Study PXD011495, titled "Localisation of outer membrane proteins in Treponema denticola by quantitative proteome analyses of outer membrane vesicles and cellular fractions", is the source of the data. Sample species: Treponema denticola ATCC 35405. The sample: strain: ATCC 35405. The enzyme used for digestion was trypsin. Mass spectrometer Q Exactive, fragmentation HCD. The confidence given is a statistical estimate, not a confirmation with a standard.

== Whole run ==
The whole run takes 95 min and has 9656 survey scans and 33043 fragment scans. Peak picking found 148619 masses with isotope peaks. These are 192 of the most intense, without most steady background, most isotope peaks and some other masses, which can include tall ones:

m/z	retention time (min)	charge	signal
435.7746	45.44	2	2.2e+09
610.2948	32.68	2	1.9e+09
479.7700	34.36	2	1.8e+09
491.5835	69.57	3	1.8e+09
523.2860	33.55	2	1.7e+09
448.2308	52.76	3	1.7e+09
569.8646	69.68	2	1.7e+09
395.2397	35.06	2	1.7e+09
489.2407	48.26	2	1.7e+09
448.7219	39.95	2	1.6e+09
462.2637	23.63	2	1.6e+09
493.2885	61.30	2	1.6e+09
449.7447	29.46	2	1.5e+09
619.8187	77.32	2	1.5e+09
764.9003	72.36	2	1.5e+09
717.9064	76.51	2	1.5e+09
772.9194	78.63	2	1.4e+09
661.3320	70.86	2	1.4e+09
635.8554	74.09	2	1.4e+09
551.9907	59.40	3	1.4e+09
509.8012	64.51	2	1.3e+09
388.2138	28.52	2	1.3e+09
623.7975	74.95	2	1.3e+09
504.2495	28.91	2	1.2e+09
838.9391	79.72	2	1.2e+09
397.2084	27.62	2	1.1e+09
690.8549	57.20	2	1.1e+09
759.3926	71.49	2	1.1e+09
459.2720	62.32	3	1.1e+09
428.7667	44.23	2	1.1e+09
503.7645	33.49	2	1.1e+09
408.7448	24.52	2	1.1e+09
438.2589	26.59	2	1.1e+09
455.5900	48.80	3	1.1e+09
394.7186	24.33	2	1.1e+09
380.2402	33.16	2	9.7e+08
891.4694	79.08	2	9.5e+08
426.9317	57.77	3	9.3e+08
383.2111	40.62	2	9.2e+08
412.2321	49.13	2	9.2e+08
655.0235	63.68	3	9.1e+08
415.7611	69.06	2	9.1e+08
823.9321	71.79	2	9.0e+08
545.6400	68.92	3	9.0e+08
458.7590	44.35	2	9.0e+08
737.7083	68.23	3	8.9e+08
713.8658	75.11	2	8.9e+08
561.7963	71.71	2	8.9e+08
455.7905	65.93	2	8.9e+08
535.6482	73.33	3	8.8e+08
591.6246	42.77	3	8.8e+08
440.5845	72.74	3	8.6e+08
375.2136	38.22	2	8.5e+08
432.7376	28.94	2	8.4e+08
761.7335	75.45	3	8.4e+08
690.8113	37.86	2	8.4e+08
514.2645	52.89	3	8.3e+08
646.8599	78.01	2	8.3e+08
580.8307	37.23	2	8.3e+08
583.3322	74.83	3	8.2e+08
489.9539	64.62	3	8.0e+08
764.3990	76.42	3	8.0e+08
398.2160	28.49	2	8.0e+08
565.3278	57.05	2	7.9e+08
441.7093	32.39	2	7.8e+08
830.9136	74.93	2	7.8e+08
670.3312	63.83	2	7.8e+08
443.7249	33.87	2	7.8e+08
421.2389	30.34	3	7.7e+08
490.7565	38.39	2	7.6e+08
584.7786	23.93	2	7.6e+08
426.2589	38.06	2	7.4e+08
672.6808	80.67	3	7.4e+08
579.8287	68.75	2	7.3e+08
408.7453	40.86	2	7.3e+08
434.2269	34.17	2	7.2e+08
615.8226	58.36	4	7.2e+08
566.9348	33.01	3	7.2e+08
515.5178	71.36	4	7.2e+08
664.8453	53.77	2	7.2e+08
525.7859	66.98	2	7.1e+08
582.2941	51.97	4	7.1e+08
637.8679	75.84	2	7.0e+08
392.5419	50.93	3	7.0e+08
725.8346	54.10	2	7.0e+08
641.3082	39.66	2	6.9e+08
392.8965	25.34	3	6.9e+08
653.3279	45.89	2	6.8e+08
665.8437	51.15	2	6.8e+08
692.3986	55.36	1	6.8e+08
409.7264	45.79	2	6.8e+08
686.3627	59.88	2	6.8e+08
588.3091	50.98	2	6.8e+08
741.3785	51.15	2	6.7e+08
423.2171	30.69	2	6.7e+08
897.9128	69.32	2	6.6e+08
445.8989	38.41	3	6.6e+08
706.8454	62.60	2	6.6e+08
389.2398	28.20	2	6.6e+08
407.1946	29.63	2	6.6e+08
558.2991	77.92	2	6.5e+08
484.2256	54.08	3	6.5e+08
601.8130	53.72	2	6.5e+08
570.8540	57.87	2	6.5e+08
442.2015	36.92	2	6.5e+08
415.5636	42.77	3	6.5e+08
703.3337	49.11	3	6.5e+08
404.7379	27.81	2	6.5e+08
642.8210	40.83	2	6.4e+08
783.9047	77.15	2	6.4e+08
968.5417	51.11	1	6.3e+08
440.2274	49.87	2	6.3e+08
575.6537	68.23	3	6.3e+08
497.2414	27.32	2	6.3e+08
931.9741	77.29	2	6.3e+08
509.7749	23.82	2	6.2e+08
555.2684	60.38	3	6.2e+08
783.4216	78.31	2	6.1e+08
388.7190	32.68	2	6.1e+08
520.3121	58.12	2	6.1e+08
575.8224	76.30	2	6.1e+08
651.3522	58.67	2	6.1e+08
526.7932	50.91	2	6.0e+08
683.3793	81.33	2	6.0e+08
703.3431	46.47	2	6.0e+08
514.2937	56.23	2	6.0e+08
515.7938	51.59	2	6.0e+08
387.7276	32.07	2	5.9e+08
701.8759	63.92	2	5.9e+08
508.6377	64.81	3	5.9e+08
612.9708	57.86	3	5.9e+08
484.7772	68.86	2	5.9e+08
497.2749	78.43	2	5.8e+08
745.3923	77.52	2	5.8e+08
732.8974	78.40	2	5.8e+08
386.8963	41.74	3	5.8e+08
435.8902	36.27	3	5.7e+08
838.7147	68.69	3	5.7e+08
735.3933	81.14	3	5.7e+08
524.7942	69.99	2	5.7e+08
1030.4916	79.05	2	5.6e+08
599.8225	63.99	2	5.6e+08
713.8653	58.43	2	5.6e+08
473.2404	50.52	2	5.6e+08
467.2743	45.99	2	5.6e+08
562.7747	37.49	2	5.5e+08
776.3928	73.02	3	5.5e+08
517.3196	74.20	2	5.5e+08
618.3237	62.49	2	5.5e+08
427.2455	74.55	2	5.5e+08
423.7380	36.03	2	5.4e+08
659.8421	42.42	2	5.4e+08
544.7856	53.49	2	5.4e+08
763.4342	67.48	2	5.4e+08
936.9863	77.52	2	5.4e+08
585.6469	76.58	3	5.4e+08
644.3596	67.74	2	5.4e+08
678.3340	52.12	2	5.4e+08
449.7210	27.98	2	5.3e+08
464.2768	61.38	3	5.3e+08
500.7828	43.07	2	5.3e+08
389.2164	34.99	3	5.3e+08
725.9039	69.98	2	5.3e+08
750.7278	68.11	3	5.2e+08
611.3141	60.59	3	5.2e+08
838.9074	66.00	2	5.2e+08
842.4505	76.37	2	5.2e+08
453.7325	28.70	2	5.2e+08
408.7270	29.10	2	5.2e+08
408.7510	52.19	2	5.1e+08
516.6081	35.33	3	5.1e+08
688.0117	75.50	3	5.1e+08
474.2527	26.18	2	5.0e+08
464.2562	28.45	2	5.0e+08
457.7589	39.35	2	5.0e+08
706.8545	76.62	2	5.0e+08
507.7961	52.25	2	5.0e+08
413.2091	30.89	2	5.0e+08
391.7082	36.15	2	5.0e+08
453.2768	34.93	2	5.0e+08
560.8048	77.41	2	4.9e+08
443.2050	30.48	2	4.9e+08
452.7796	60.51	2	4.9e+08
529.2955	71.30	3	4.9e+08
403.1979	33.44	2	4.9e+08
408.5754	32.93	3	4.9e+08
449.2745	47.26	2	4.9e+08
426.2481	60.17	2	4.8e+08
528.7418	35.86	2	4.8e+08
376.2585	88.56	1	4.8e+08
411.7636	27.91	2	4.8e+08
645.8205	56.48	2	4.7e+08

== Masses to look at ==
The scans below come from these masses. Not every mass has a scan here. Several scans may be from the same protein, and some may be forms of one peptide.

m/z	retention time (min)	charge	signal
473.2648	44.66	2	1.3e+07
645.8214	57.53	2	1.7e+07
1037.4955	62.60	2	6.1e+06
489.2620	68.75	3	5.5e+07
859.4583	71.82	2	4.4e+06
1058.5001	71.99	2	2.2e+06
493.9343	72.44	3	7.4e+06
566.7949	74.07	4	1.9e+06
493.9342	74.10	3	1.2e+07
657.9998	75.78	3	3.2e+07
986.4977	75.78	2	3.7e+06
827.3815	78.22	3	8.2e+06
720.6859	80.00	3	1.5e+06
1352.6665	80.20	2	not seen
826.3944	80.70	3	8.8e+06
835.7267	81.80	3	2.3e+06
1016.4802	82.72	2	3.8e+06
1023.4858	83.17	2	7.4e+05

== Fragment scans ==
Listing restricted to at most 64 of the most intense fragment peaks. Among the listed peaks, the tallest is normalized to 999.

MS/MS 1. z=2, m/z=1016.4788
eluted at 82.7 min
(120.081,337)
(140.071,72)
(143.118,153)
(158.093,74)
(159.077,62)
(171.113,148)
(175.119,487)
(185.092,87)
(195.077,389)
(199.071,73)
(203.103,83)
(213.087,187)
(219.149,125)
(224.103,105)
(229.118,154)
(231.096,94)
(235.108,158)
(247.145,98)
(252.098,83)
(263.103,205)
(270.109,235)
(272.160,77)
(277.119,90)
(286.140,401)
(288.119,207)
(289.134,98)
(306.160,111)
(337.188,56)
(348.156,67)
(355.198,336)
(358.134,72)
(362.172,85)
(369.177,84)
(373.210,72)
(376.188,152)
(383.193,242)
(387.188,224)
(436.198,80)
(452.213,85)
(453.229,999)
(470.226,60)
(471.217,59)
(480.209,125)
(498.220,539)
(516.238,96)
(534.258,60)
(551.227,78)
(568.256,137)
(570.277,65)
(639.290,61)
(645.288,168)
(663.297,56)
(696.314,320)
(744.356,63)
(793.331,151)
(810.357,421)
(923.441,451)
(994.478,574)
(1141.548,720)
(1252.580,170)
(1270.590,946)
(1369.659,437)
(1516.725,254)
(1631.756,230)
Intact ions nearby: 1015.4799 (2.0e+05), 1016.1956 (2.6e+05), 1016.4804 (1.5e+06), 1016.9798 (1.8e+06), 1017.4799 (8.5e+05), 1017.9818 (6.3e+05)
Fragment ions: 175.119 (y1); 306.160 (y2); 453.229 (y3); 568.256 (y4); 639.290 (y5); 696.314 (y6); 810.357 (y7); 923.441 (y8); 994.478 (y9); 1141.548 (y10); 1270.590 (y11); 1369.659 (y12); 1516.725 (y13); 1631.756 (y14); 231.096 (b2); 288.119 (b3); 663.297 (b6); 158.093 (y1-NH3); 289.134 (y2-NH3); 436.198 (y3-NH3); 551.227 (y4-NH3); 793.331 (y7-NH3); 1252.580 (y11-H2O); 213.087 (b2-H2O); 270.109 (b3-H2O); 383.193 (b4-H2O); 498.220 (b5-H2O); 645.288 (b6-H2O); 744.356 (b7-H2O); 203.103 (a2); 143.118 (internal GL-CO); 159.077 (internal TG); 171.113 (internal GL); 219.149 (internal FV-CO); 229.118 (internal LD); 235.108 (internal DF-CO); 247.145 (internal FV); 263.103 (internal DF); 272.160 (internal TGL); 277.119 (internal EF); 286.140 (internal GLD); 348.156 (internal EFA); 358.134 (internal NGAD); 362.172 (internal DFV); 376.188 (internal LDF); 387.188 (internal TGLD); 120.081 (immonium F)
Top candidate: ETGLDFVEFALNGADFMR
Match probability: 0.99
Next best: -
From: Conserved domain protein (TDE_1664, Q73M46)

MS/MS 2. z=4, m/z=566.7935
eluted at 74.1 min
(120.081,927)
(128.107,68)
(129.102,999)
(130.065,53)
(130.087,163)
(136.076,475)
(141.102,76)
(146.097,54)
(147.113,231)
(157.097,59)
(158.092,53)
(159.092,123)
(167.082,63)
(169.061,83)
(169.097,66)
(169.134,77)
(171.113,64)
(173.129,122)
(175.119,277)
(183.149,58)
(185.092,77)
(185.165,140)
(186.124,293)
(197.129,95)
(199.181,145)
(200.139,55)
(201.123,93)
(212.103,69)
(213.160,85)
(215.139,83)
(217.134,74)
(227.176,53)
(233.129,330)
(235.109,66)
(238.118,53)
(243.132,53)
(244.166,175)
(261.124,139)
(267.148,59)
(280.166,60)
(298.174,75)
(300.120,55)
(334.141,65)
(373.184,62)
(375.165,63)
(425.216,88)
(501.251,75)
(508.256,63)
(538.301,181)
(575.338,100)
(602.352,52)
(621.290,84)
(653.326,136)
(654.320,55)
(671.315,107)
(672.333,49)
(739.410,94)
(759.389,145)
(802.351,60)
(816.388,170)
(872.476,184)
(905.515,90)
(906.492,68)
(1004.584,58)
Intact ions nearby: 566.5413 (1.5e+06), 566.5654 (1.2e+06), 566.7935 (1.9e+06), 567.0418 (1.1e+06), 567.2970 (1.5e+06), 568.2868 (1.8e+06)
Fragment ions: 175.119 (y1); 425.216 (y3); 538.301 (y4); 653.326 (y5); 816.388 (y6); 501.251 (y8++); 158.092 (y1-NH3); 621.290 (y10-H2O++); 243.132 (b4-H2O++); 120.081 (immonium F); 136.076 (immonium Y)
Top candidate: YKNPFQLLEEGKYDISYR via the M+1 peak
Match probability: 0.90
Next best: -
From: Conserved domain protein (TDE_1664, Q73M46)

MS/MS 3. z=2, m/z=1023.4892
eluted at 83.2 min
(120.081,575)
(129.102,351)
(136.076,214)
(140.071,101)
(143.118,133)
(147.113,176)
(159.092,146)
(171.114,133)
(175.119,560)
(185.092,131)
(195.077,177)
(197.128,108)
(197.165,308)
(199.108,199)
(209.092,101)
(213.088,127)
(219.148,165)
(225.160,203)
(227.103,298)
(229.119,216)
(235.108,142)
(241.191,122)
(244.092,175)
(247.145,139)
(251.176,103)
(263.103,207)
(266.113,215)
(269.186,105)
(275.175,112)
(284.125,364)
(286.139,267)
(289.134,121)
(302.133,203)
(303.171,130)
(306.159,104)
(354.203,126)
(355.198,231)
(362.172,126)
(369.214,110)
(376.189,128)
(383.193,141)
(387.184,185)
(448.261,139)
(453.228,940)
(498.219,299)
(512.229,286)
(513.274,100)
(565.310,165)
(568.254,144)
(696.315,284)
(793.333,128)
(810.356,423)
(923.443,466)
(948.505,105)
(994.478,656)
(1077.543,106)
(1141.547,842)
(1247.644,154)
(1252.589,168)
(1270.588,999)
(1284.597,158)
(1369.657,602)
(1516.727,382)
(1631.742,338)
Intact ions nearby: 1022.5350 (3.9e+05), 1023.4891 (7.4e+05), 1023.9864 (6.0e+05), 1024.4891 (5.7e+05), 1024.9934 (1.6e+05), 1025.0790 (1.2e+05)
Compared with scan 1, the neutral mass is about 14.02 Da heavier. Shared peaks include that scan's y7, y8, y9, y10, y11, y12, y13 and y14. Shifted by that mass: that scan's b3 to 302.133.
Fragment ions: 175.119 (y1); 306.159 (y2); 453.228 (y3); 568.254 (y4); 696.315 (y6); 810.356 (y7); 923.443 (y8); 994.478 (y9); 1141.547 (y10); 1270.588 (y11); 1369.657 (y12); 1516.727 (y13); 1631.742 (y14); 302.133 (b3); 289.134 (y2-NH3); 793.333 (y7-NH3); 1252.589 (y11-H2O); 227.103 (b2-H2O); 284.125 (b3-H2O); 143.118 (internal GL-CO); 171.114 (internal GL); 219.148 (internal FV-CO); 229.119 (internal LD); 235.108 (internal DF-CO); 244.092 (internal GAD); 247.145 (internal FV); 263.103 (internal DF); 286.139 (internal GLD); 362.172 (internal DFV); 376.189 (internal LDF); 387.184 (internal TGLD); 120.081 (immonium F)
Top candidate: E[Methyl]TGLDFVEFALNGADFMR
Match probability: 0.85
Next best: -
From: Conserved domain protein (TDE_1664, Q73M46)

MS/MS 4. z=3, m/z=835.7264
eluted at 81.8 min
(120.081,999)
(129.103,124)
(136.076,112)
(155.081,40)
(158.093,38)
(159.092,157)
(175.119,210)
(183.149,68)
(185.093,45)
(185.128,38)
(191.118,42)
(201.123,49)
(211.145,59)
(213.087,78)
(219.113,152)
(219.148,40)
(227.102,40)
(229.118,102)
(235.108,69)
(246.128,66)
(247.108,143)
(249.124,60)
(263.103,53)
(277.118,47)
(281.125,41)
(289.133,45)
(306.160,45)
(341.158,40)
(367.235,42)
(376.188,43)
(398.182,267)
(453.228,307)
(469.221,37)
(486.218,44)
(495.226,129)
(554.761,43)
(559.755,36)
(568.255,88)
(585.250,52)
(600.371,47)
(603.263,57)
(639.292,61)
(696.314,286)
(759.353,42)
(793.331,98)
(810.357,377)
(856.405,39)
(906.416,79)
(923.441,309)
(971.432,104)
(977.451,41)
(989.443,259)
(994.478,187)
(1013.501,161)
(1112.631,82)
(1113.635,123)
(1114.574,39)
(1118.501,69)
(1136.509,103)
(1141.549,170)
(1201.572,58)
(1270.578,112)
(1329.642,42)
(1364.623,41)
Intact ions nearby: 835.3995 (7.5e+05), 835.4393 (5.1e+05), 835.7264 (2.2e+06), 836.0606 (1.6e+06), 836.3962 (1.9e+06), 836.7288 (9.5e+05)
Compared with scan 1, this peptide measures about 473.21 Da heavier. The peaks in common include scan 1's y3, y4, y5, y6, y7, y8, y9 and y10. Shifted by that mass: scan 1's b6 to 1136.509 (b10 here).
Fragment ions: 175.119 (y1); 306.160 (y2); 453.228 (y3); 568.255 (y4); 639.292 (y5); 696.314 (y6); 810.357 (y7); 923.441 (y8); 994.478 (y9); 1141.549 (y10); 603.263 (b5); 989.443 (b9); 495.226 (b9++); 1136.509 (b10); 1364.623 (b12); 158.093 (y1-NH3); 289.133 (y2-NH3); 793.331 (y7-NH3); 906.416 (y8-NH3); 977.451 (y9-NH3); 213.087 (b2-H2O); 585.250 (b5-H2O); 856.405 (b8-H2O); 971.432 (b9-H2O); 486.218 (b9-H2O++); 1118.501 (b10-H2O); 559.755 (b10-H2O++); 185.128 (internal AL); 191.118 (internal FA-CO); 201.123 (internal LD-CO); 219.113 (internal FA); 229.118 (internal LD); 235.108 (internal DF-CO); 249.124 (internal EF-CO); 263.103 (internal DF); 277.118 (internal EF); 376.188 (internal LDF); 120.081 (immonium F)
Top candidate: [Acetyl]-STDKETGLDFVEFALNGADFMR
Match probability: 0.90
Next best: -
From: Conserved domain protein (TDE_1664, Q73M46)

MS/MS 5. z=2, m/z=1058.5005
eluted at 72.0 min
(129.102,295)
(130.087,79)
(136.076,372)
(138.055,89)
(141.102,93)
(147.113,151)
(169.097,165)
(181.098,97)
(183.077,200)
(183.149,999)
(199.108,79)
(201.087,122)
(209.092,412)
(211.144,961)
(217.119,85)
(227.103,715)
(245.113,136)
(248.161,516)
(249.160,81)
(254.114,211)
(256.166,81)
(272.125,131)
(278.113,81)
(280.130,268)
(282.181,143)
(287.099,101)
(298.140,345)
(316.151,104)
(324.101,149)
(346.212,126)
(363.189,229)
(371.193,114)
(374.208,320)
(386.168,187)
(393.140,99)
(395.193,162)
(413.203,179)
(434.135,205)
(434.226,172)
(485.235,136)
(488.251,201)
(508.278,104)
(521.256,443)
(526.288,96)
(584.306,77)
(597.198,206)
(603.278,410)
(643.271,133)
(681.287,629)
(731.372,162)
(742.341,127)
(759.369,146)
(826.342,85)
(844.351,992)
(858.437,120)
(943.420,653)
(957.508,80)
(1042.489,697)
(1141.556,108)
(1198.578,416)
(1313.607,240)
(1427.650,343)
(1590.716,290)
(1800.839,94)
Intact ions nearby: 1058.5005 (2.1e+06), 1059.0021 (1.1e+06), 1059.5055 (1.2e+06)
Fragment ions: 147.113 (y1); 248.161 (y2); 363.189 (y3); 434.226 (y4); 521.256 (y5); 681.287 (y6); 844.351 (y7); 943.420 (y8); 1042.489 (y9); 1141.556 (y10); 1198.578 (y11); 1313.607 (y12); 1427.650 (y13); 1590.716 (y14); 1800.839 (y16); 245.113 (b2); 316.151 (b3); 413.203 (b4); 526.288 (b5); 129.102 (y1-H2O); 130.087 (y1-NH3); 826.342 (y7-H2O); 227.103 (b2-H2O); 298.140 (b3-H2O); 395.193 (b4-H2O); 508.278 (b5-H2O); 217.119 (a2); 141.102 (internal AP-CO); 169.097 (internal AP); 183.149 (internal PL-CO); 211.144 (internal PL); 256.166 (internal GVV); 272.125 (internal DGV); 278.113 (internal YN); 282.181 (internal APL); 287.099 (internal NDG); 324.101 (internal YC[Carbamidomethyl]); 371.193 (internal DGVV); 374.208 (internal PLY); 386.168 (internal NDGV); 393.140 (internal YND); 434.135 (internal C[Carbamidomethyl]SAD); 488.251 (internal PLYN); 603.278 (internal PLYND); 136.076 (immonium Y)
Top candidate: [Acetyl]-TTAPLYNDGVVVYC[Carbamidomethyl]SADTK
Match probability: 0.65
Next best: -
From: Conserved domain protein (TDE_1664, Q73M46), if the peptide is right

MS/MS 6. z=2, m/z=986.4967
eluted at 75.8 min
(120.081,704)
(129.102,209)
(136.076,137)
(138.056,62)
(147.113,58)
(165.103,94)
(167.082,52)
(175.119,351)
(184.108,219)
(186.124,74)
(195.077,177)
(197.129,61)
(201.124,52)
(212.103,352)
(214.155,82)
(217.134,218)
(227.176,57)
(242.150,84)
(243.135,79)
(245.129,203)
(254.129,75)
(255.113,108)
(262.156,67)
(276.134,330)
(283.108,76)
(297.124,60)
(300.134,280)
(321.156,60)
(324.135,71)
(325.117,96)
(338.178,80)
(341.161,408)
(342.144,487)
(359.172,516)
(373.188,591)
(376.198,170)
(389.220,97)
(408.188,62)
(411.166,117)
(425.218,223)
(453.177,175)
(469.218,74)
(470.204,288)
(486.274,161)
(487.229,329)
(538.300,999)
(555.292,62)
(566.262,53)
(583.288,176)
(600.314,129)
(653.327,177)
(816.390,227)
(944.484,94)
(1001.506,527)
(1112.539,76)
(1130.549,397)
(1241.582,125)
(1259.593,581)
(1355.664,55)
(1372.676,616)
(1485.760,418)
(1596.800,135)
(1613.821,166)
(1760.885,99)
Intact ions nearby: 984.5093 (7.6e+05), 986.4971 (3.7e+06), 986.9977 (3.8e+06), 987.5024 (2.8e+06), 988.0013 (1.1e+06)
Fragment ions: 175.119 (y1); 425.218 (y3); 538.300 (y4); 653.327 (y5); 816.390 (y6); 944.484 (y7); 1001.506 (y8); 1130.549 (y9); 1259.593 (y10); 1372.676 (y11); 1485.760 (y12); 1613.821 (y13); 1760.885 (y14); 212.103 (b2); 359.172 (b3); 487.229 (b4); 600.314 (b5); 321.156 (y2-NH3); 408.188 (y3-NH3); 1112.539 (y9-H2O); 1241.582 (y10-H2O); 1596.800 (y13-NH3); 195.077 (b2-NH3); 341.161 (b3-H2O); 342.144 (b3-NH3); 469.218 (b4-H2O); 470.204 (b4-NH3); 583.288 (b5-NH3); 184.108 (a2); 186.124 (internal GK); 201.124 (internal IS); 214.155 (internal QL-CO); 217.134 (internal PF-CO); 227.176 (internal LL); 242.150 (internal QL); 243.135 (internal LE); 245.129 (internal PF); 276.134 (internal FQ); 373.188 (internal PFQ); 389.220 (internal FQL); 486.274 (internal PFQL); 120.081 (immonium F); 136.076 (immonium Y)
Top candidate: NPFQLLEEGKYDISYR
Match probability: 0.99
Next best: -
From: Conserved domain protein (TDE_1664, Q73M46)

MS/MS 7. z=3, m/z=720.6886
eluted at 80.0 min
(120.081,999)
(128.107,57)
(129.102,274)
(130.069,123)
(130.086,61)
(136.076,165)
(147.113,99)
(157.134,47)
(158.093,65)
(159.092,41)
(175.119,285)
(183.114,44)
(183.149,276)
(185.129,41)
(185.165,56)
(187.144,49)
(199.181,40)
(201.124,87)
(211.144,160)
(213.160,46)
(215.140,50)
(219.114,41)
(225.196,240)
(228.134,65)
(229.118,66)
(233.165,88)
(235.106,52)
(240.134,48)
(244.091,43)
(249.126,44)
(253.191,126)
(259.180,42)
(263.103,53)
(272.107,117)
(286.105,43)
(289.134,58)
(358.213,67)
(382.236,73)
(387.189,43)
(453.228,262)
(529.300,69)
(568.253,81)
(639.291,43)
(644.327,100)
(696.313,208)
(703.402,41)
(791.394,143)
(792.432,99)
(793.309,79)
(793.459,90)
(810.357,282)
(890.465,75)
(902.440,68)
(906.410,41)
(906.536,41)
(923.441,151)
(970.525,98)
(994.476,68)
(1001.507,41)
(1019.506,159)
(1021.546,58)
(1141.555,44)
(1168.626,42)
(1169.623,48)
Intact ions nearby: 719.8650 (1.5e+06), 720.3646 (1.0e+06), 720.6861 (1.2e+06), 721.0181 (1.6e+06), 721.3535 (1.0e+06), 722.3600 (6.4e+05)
Relative to scan 1, this peptide measures about 128.10 Da heavier. Recurring here: that scan's y3, y4, y5, y6, y7, y8, y9 and y10. Shifted by that mass: that scan's b6 to 791.394 (b7 here).
Fragment ions: 175.119 (y1); 453.228 (y3); 568.253 (y4); 639.291 (y5); 696.313 (y6); 810.357 (y7); 923.441 (y8); 994.476 (y9); 1141.555 (y10); 529.300 (b5); 644.327 (b6); 791.394 (b7); 890.465 (b8); 1019.506 (b9); 158.093 (y1-NH3); 289.134 (y2-NH3); 906.410 (y8-NH3); 240.134 (b2-H2O); 157.134 (internal AL-CO); 185.129 (internal AL); 201.124 (internal LD-CO); 219.114 (internal FA); 228.134 (internal LN); 229.118 (internal LD); 235.106 (internal DF-CO); 244.091 (internal GAD); 263.103 (internal DF); 387.189 (internal TGLD); 120.081 (immonium F)
Top candidate: KETGLDFVEFALNGADFMR
Match probability: 0.99
Next best: -
From: Conserved domain protein (TDE_1664, Q73M46)

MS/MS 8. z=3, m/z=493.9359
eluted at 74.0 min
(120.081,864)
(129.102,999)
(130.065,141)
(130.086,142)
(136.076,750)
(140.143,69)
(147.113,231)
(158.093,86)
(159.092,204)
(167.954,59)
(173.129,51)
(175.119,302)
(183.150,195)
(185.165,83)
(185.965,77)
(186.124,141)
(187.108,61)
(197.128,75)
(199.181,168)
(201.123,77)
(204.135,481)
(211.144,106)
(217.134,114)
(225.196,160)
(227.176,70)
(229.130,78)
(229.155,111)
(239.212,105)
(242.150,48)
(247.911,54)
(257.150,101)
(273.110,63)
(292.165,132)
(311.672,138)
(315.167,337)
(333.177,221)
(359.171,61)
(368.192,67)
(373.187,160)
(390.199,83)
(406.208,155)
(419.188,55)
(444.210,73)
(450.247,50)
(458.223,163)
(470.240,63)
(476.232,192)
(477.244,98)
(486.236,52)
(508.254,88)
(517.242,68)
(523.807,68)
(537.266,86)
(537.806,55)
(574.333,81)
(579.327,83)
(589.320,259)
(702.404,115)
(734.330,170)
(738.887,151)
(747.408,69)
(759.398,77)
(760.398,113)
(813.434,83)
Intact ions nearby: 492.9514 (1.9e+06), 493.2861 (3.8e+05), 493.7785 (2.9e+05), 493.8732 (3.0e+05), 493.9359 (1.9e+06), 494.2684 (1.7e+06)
Fragment ions: 147.113 (y1); 204.135 (y2); 333.177 (y3); 476.232 (y4); 589.320 (y5); 702.404 (y6); 292.165 (b2); 406.208 (b3); 129.102 (y1-H2O); 130.086 (y1-NH3); 186.124 (y2-H2O); 187.108 (y2-NH3); 315.167 (y3-H2O); 458.223 (y4-H2O); 813.434 (y7-NH3); 486.236 (b4-NH3); 199.181 (internal LL-CO); 227.176 (internal LL); 229.155 (internal LE[Methyl]-CO); 242.150 (internal QL); 257.150 (internal LE[Methyl]); 273.110 (internal E[Methyl]E); 359.171 (internal NPF); 373.187 (internal PFQ); 120.081 (immonium F); 136.076 (immonium Y)
Top candidate: YKNPFQLLE[Methyl]EGK
Match probability: 0.90
Next best: -
From: Conserved domain protein (TDE_1664, Q73M46)

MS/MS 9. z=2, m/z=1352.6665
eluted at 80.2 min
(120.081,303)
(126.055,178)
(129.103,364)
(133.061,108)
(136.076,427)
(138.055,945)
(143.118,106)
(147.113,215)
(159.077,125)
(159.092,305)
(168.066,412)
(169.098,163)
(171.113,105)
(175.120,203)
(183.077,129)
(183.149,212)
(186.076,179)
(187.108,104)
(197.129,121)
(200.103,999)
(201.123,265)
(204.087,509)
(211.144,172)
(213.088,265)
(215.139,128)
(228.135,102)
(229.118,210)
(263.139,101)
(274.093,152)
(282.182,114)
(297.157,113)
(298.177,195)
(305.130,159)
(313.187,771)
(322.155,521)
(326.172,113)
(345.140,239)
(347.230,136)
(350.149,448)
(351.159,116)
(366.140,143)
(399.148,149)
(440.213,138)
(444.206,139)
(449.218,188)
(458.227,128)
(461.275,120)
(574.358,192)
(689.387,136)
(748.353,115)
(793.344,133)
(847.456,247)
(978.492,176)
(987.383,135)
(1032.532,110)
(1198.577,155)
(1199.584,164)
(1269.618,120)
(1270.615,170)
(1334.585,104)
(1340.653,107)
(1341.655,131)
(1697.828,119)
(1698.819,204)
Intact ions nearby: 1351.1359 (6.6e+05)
Fragment ions: 147.113 (y1); 347.230 (y3); 461.275 (y4); 574.358 (y5); 689.387 (y6); 847.456 (y8); 978.492 (y9); 1198.577 (y11); 1269.618 (y12); 1340.653 (y13); 1697.828 (y18); 350.149 (b2); 449.218 (b3); 793.344 (b7); 129.103 (y1-H2O); 322.155 (a2); 200.103 (internal AAG); 228.135 (internal GVA); 345.140 (internal SAAD); 136.076 (immonium Y); 159.092 (immonium W); 1199.584 (y11 isotope); 1270.615 (y12 isotope); 1341.655 (y13 isotope); 1698.819 (y18 isotope)
Top candidate: WYVSAADIVGGSGVAAGYMGTDLNSLK via the M+2 peak
Match probability: 0.99
Next best: -
From: Conserved domain protein (TDE_1664, Q73M46)

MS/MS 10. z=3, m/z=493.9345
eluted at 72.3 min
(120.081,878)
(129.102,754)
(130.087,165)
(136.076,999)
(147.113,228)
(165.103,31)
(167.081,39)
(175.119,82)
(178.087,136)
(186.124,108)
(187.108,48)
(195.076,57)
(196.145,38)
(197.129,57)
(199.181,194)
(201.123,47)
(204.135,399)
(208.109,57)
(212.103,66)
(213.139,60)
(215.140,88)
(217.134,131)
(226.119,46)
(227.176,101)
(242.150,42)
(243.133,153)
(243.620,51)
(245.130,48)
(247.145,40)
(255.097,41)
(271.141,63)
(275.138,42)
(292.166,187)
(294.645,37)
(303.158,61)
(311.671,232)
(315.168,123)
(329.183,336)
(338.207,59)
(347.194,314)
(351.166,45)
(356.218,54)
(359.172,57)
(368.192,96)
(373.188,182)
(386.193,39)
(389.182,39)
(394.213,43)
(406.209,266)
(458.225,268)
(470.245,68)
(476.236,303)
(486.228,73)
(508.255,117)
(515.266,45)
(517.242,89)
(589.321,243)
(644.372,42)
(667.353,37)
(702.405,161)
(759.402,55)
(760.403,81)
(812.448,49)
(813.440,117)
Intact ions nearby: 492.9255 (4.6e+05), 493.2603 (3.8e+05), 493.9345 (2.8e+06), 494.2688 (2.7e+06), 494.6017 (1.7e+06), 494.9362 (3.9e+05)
The same precursor as scan 8, but 2 min earlier. A modification may sit on another residue here, which would move the fragments between the two sites. Recurring here: that scan's b2, b3, y1, y2, y4, y5 and y6.
Fragment ions: 147.113 (y1); 204.135 (y2); 347.194 (y3); 476.236 (y4); 589.321 (y5); 702.405 (y6); 292.166 (b2); 406.209 (b3); 129.102 (y1-H2O); 130.087 (y1-NH3); 186.124 (y2-H2O); 187.108 (y2-NH3); 329.183 (y3-H2O); 458.225 (y4-H2O); 812.448 (y7-H2O); 813.440 (y7-NH3); 275.138 (b2-NH3); 389.182 (b3-NH3); 243.620 (b4-NH3++); 199.181 (internal LL-CO); 212.103 (internal NP); 215.140 (internal LE-CO); 217.134 (internal PF-CO); 227.176 (internal LL); 242.150 (internal QL); 243.133 (internal LE); 245.130 (internal PF); 338.207 (internal LLE-H2O); 356.218 (internal LLE); 359.172 (internal NPF); 373.188 (internal PFQ); 386.193 (internal LEE[Methyl]); 120.081 (immonium F); 136.076 (immonium Y)
Top candidate: YKNPFQLLEE[Methyl]GK
Match probability: 0.85
Next best: -
From: Conserved domain protein (TDE_1664, Q73M46)

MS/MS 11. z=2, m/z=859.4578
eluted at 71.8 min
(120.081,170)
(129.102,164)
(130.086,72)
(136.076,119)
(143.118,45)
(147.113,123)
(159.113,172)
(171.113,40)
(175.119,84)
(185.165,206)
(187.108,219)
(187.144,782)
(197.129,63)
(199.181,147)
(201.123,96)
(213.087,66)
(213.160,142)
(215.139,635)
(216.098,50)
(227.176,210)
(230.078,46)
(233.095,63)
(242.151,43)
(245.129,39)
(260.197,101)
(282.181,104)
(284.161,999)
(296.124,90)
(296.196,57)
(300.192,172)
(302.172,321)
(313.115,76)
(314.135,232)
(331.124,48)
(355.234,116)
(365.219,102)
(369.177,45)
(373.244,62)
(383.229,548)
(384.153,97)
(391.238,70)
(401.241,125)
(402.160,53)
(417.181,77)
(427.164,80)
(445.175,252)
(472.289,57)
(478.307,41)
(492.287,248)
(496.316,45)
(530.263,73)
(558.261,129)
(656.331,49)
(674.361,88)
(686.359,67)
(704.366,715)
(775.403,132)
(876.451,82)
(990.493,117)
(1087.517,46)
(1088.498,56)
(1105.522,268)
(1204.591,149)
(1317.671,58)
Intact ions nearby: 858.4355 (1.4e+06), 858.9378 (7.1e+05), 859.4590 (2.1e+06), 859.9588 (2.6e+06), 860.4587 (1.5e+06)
Fragment ions: 147.113 (y1); 260.197 (y2); 391.238 (y3); 492.287 (y4); 704.366 (y6); 775.403 (y7); 876.451 (y8); 990.493 (y9); 1105.522 (y10); 1204.591 (y11); 1317.671 (y12); 215.139 (b2); 302.172 (b3); 401.241 (b4); 129.102 (y1-H2O); 130.086 (y1-NH3); 686.359 (y6-H2O); 1087.517 (y10-H2O); 1088.498 (y10-NH3); 197.129 (b2-H2O); 284.161 (b3-H2O); 383.229 (b4-H2O); 496.316 (b5-H2O); 187.144 (a2); 373.244 (a4); 159.113 (internal SV-CO); 185.165 (internal VI-CO); 187.108 (internal SV); 201.123 (internal LS); 213.087 (internal PD); 213.160 (internal VI); 216.098 (internal NT); 230.078 (internal DN); 233.095 (internal TM); 282.181 (internal LSV-H2O); 296.124 (internal PDT-H2O); 300.192 (internal LSV); 313.115 (internal DNT-H2O); 314.135 (internal PDT); 331.124 (internal DNT); 402.160 (internal DNTA); 445.175 (internal PDTM); 558.261 (internal PDTMI)
Top candidate: TLSVIVDNTAPDTMIK
Match probability: 0.99
Next best: -
From: Conserved domain protein (TDE_1664, Q73M46)

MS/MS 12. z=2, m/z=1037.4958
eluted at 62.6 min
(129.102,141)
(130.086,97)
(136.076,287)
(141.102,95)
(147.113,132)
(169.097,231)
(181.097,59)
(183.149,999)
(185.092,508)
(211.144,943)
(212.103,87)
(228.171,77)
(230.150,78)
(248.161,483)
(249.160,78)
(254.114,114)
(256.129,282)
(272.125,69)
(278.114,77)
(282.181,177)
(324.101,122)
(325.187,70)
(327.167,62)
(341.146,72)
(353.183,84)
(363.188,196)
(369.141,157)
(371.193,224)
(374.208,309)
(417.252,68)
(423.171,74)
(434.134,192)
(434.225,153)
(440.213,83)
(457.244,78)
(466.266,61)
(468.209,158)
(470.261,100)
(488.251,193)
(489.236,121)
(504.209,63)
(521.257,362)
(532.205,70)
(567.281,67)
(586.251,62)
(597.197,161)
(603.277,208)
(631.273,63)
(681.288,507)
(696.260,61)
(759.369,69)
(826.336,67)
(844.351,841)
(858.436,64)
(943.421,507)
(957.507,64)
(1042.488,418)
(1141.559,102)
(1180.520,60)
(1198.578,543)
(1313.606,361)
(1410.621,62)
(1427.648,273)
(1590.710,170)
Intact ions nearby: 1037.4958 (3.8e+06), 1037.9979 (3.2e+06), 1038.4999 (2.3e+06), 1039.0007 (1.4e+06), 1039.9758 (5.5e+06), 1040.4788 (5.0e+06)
Fragment ions: 147.113 (y1); 248.161 (y2); 363.188 (y3); 434.225 (y4); 521.257 (y5); 681.288 (y6); 844.351 (y7); 943.421 (y8); 1042.488 (y9); 1141.559 (y10); 1198.578 (y11); 1313.606 (y12); 1427.648 (y13); 1590.710 (y14); 371.193 (b4); 129.102 (y1-H2O); 130.086 (y1-NH3); 230.150 (y2-H2O); 826.336 (y7-H2O); 1410.621 (y13-NH3); 185.092 (b2-H2O); 256.129 (b3-H2O); 353.183 (b4-H2O); 466.266 (b5-H2O); 141.102 (internal AP-CO); 169.097 (internal AP); 183.149 (internal PL-CO); 211.144 (internal PL); 272.125 (internal DGV); 278.114 (internal YN); 282.181 (internal APL); 324.101 (internal YC[Carbamidomethyl]); 374.208 (internal PLY); 423.171 (internal VYC[Carbamidomethyl]); 434.134 (internal C[Carbamidomethyl]SAD); 488.251 (internal PLYN); 603.277 (internal PLYND); 136.076 (immonium Y)
Top candidate: TTAPLYNDGVVVYC[Carbamidomethyl]SADTK
Match probability: 0.99
Next best: -
From: Conserved domain protein (TDE_1664, Q73M46)

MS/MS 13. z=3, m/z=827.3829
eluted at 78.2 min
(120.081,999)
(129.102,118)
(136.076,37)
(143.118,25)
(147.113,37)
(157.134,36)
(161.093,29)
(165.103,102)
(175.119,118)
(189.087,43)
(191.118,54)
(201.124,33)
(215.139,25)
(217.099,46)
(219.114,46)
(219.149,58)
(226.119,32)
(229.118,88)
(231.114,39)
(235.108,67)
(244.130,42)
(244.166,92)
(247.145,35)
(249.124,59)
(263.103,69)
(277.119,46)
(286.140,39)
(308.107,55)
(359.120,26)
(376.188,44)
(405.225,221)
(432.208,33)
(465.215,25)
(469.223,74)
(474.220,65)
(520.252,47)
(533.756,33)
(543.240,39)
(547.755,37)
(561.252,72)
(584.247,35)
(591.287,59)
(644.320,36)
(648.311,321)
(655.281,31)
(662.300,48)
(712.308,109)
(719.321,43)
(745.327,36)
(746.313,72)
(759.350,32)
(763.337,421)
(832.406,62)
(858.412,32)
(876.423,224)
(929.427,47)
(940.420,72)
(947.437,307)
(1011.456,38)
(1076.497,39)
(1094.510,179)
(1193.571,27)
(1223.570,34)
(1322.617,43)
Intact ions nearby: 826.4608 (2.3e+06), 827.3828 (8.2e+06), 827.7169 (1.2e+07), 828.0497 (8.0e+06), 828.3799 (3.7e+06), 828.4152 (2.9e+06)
Fragment ions: 175.119 (y1); 469.223 (y3); 584.247 (y4); 655.281 (y5); 712.308 (y6); 940.420 (y8); 1011.456 (y9); 189.087 (b2); 432.208 (b4); 561.252 (b5); 662.300 (b6); 719.321 (b7); 832.406 (b8); 947.437 (b9); 474.220 (b9++); 1094.510 (b10); 547.755 (b10++); 1193.571 (b11); 1322.617 (b12); 405.225 (y3-CH4SO); 520.252 (y4-CH4SO); 591.287 (y5-CH4SO); 648.311 (y6-CH4SO); 763.337 (y7-CH4SO); 876.423 (y8-CH4SO); 1223.570 (y11-CH4SO); 543.240 (b5-H2O); 929.427 (b9-H2O); 465.215 (b9-H2O++); 1076.497 (b10-H2O); 161.093 (a2); 191.118 (internal FA-CO); 201.124 (internal LD-CO); 219.114 (internal FA); 219.149 (internal FV-CO); 229.118 (internal LD); 235.108 (internal DF-CO); 244.130 (internal DK); 247.145 (internal FV); 249.124 (internal EF-CO); 263.103 (internal DF); 277.119 (internal EF); 286.140 (internal GLD); 359.120 (internal N[Deamidated]GAD); 376.188 (internal LDF); 120.081 (immonium F)
Top candidate: STDKETGLDFVEFALN[Deamidated]GADFM[Oxidation]R
Match probability: 0.95
Next best: -
From: Conserved domain protein (TDE_1664, Q73M46)

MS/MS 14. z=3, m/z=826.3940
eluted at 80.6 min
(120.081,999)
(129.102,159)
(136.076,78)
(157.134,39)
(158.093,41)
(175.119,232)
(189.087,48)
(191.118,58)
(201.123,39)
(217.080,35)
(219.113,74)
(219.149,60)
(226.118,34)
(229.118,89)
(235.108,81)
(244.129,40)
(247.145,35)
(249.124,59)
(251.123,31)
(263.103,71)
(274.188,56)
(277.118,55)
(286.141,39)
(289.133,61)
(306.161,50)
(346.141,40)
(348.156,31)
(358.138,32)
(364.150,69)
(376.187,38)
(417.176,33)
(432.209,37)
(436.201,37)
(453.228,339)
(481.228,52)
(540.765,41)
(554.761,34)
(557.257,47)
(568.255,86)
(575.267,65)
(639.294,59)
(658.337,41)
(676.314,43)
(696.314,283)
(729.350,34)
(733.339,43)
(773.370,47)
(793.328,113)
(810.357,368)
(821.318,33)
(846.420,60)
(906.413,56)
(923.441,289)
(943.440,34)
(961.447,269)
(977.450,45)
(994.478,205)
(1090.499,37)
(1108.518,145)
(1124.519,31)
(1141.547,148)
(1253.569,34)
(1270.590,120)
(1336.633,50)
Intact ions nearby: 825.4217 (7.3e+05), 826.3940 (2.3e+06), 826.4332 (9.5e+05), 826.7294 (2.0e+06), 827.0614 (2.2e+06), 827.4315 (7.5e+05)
Relative to scan 3, the neutral mass is about 431.20 Da heavier. Recurring here: that scan's y3, y4, y6, y7, y8, y9, y10 and y11. Shifted by that mass: that scan's b3 to 733.339 (b7 here).
Fragment ions: 175.119 (y1); 306.161 (y2); 453.228 (y3); 568.255 (y4); 639.294 (y5); 696.314 (y6); 810.357 (y7); 923.441 (y8); 994.478 (y9); 1141.547 (y10); 1270.590 (y11); 189.087 (b2); 432.209 (b4); 575.267 (b5); 676.314 (b6); 733.339 (b7); 846.420 (b8); 961.447 (b9); 481.228 (b9++); 1108.518 (b10); 554.761 (b10++); 1336.633 (b12); 158.093 (y1-NH3); 289.133 (y2-NH3); 436.201 (y3-NH3); 793.328 (y7-NH3); 906.413 (y8-NH3); 977.450 (y9-NH3); 1124.519 (y10-NH3); 1253.569 (y11-NH3); 557.257 (b5-H2O); 943.440 (b9-H2O); 1090.499 (b10-H2O); 191.118 (internal FA-CO); 201.123 (internal LD-CO); 217.080 (internal TD); 219.113 (internal FA); 219.149 (internal FV-CO); 229.118 (internal LD); 235.108 (internal DF-CO); 244.129 (internal DK); 247.145 (internal FV); 249.124 (internal EF-CO); 263.103 (internal DF); 277.118 (internal EF); 286.141 (internal GLD); 348.156 (internal EFA); 358.138 (internal NGAD); 376.187 (internal LDF); 120.081 (immonium F)
Top candidate: STDKE[Methyl]TGLDFVEFALNGADFMR
Match probability: 0.90
Next best: -
From: Conserved domain protein (TDE_1664, Q73M46)

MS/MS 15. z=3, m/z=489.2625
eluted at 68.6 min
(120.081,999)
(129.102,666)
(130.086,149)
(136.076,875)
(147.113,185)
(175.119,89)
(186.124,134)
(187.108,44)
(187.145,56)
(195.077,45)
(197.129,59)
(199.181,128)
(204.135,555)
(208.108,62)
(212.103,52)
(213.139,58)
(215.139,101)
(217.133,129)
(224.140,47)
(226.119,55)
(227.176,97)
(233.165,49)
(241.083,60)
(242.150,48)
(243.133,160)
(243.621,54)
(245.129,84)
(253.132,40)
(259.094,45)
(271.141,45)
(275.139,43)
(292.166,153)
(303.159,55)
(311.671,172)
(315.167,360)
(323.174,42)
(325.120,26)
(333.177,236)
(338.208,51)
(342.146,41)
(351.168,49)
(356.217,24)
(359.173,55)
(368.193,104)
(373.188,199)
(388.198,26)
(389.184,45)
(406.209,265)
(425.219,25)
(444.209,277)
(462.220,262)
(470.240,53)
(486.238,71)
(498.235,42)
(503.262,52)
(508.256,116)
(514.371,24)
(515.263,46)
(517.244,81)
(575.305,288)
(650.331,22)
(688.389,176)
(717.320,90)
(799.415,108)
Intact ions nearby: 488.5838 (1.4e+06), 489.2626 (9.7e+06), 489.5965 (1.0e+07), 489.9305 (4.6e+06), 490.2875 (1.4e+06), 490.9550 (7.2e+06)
Compared with scan 10, this peptide measures about 14.02 Da lighter. Recurring here: that scan's b2, b3, y1 and y2. Moved by the same mass: scan 10's y3 to 333.177, y4 to 462.220, y5 to 575.305, y6 to 688.389.
Fragment ions: 147.113 (y1); 204.135 (y2); 333.177 (y3); 462.220 (y4); 575.305 (y5); 688.389 (y6); 292.166 (b2); 406.209 (b3); 503.262 (b4); 650.331 (b5); 129.102 (y1-H2O); 130.086 (y1-NH3); 186.124 (y2-H2O); 187.108 (y2-NH3); 315.167 (y3-H2O); 444.209 (y4-H2O); 799.415 (y7-NH3); 275.139 (b2-NH3); 388.198 (b3-H2O); 389.184 (b3-NH3); 486.238 (b4-NH3); 243.621 (b4-NH3++); 199.181 (internal LL-CO); 212.103 (internal NP); 215.139 (internal LE-CO); 217.133 (internal PF-CO); 227.176 (internal LL); 241.083 (internal EE-H2O); 242.150 (internal QL); 243.133 (internal LE); 245.129 (internal PF); 259.094 (internal EE); 338.208 (internal LLE-H2O); 356.217 (internal LLE); 359.173 (internal NPF); 373.188 (internal PFQ); 120.081 (immonium F); 136.076 (immonium Y)
Top candidate: YKNPFQLLEEGK
Match probability: 0.99
Next best: -
From: Conserved domain protein (TDE_1664, Q73M46)

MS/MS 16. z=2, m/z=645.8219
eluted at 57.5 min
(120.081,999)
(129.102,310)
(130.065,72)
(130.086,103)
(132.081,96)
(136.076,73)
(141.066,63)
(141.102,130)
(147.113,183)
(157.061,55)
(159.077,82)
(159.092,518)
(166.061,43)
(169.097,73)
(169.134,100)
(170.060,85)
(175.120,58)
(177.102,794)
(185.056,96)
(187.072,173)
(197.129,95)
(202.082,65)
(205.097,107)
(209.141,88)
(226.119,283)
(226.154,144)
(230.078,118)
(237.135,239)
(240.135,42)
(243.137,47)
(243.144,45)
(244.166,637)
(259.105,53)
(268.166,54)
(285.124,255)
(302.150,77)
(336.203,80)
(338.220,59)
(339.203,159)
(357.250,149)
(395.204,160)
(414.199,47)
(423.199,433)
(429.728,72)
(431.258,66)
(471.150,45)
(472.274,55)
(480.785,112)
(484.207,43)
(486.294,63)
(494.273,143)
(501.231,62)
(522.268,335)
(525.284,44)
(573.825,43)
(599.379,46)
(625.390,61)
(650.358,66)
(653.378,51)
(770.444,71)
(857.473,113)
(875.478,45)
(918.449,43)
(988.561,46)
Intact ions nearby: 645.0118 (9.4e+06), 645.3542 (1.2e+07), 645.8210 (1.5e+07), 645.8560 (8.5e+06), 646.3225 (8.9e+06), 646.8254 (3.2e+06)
Fragment ions: 147.113 (y1); 244.166 (y2); 357.250 (y3); 486.294 (y4); 599.379 (y5); 770.444 (y7); 857.473 (y8); 205.097 (b2); 129.102 (y1-H2O); 130.086 (y1-NH3); 226.154 (y2-H2O); 177.102 (a2); 259.105 (internal NSG); 414.199 (internal GNLE); 120.081 (immonium F)
Top candidate: GFDNSGNLELPK
Match probability: 0.99
Next best: -
From: Conserved domain protein (TDE_1664, Q73M46)

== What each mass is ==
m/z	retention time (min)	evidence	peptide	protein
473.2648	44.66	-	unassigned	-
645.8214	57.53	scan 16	GFDNSGNLELPK	Conserved domain protein (Q73M46)
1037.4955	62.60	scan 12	TTAPLYNDGVVVYC[Carbamidomethyl]SADTK	Conserved domain protein (Q73M46)
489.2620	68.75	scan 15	YKNPFQLLEEGK	Conserved domain protein (Q73M46)
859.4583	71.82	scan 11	TLSVIVDNTAPDTMIK	Conserved domain protein (Q73M46)
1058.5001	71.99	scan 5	[Acetyl]-TTAPLYNDGVVVYC[Carbamidomethyl]SADTK (uncertain)	Conserved domain protein (Q73M46), if the peptide is right
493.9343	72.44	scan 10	YKNPFQLLEE[Methyl]GK	Conserved domain protein (Q73M46)
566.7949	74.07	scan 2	YKNPFQLLEEGKYDISYR via the M+1 peak	Conserved domain protein (Q73M46)
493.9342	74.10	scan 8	YKNPFQLLE[Methyl]EGK	Conserved domain protein (Q73M46)
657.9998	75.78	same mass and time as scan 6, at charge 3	NPFQLLEEGKYDISYR	Conserved domain protein (Q73M46)
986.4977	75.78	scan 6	NPFQLLEEGKYDISYR	Conserved domain protein (Q73M46)
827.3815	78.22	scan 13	STDKETGLDFVEFALN[Deamidated]GADFM[Oxidation]R	Conserved domain protein (Q73M46)
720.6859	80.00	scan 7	KETGLDFVEFALNGADFMR	Conserved domain protein (Q73M46)
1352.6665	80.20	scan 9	WYVSAADIVGGSGVAAGYMGTDLNSLK via the M+2 peak	Conserved domain protein (Q73M46)
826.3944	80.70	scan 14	STDKE[Methyl]TGLDFVEFALNGADFMR	Conserved domain protein (Q73M46)
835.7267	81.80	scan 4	[Acetyl]-STDKETGLDFVEFALNGADFMR	Conserved domain protein (Q73M46)
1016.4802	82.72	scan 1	ETGLDFVEFALNGADFMR	Conserved domain protein (Q73M46)
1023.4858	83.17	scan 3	E[Methyl]TGLDFVEFALNGADFMR	Conserved domain protein (Q73M46)

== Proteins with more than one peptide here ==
- Scans 1, 2, 3, 4, 6, 7, 8, 9, 10, 11, 12, 13, 14, 15 and 16: 10 peptides of Conserved domain protein (TDE_1664, Q73M46). These scans cover residues 55-168 of its 346 residues. Scan 5 may belong here too.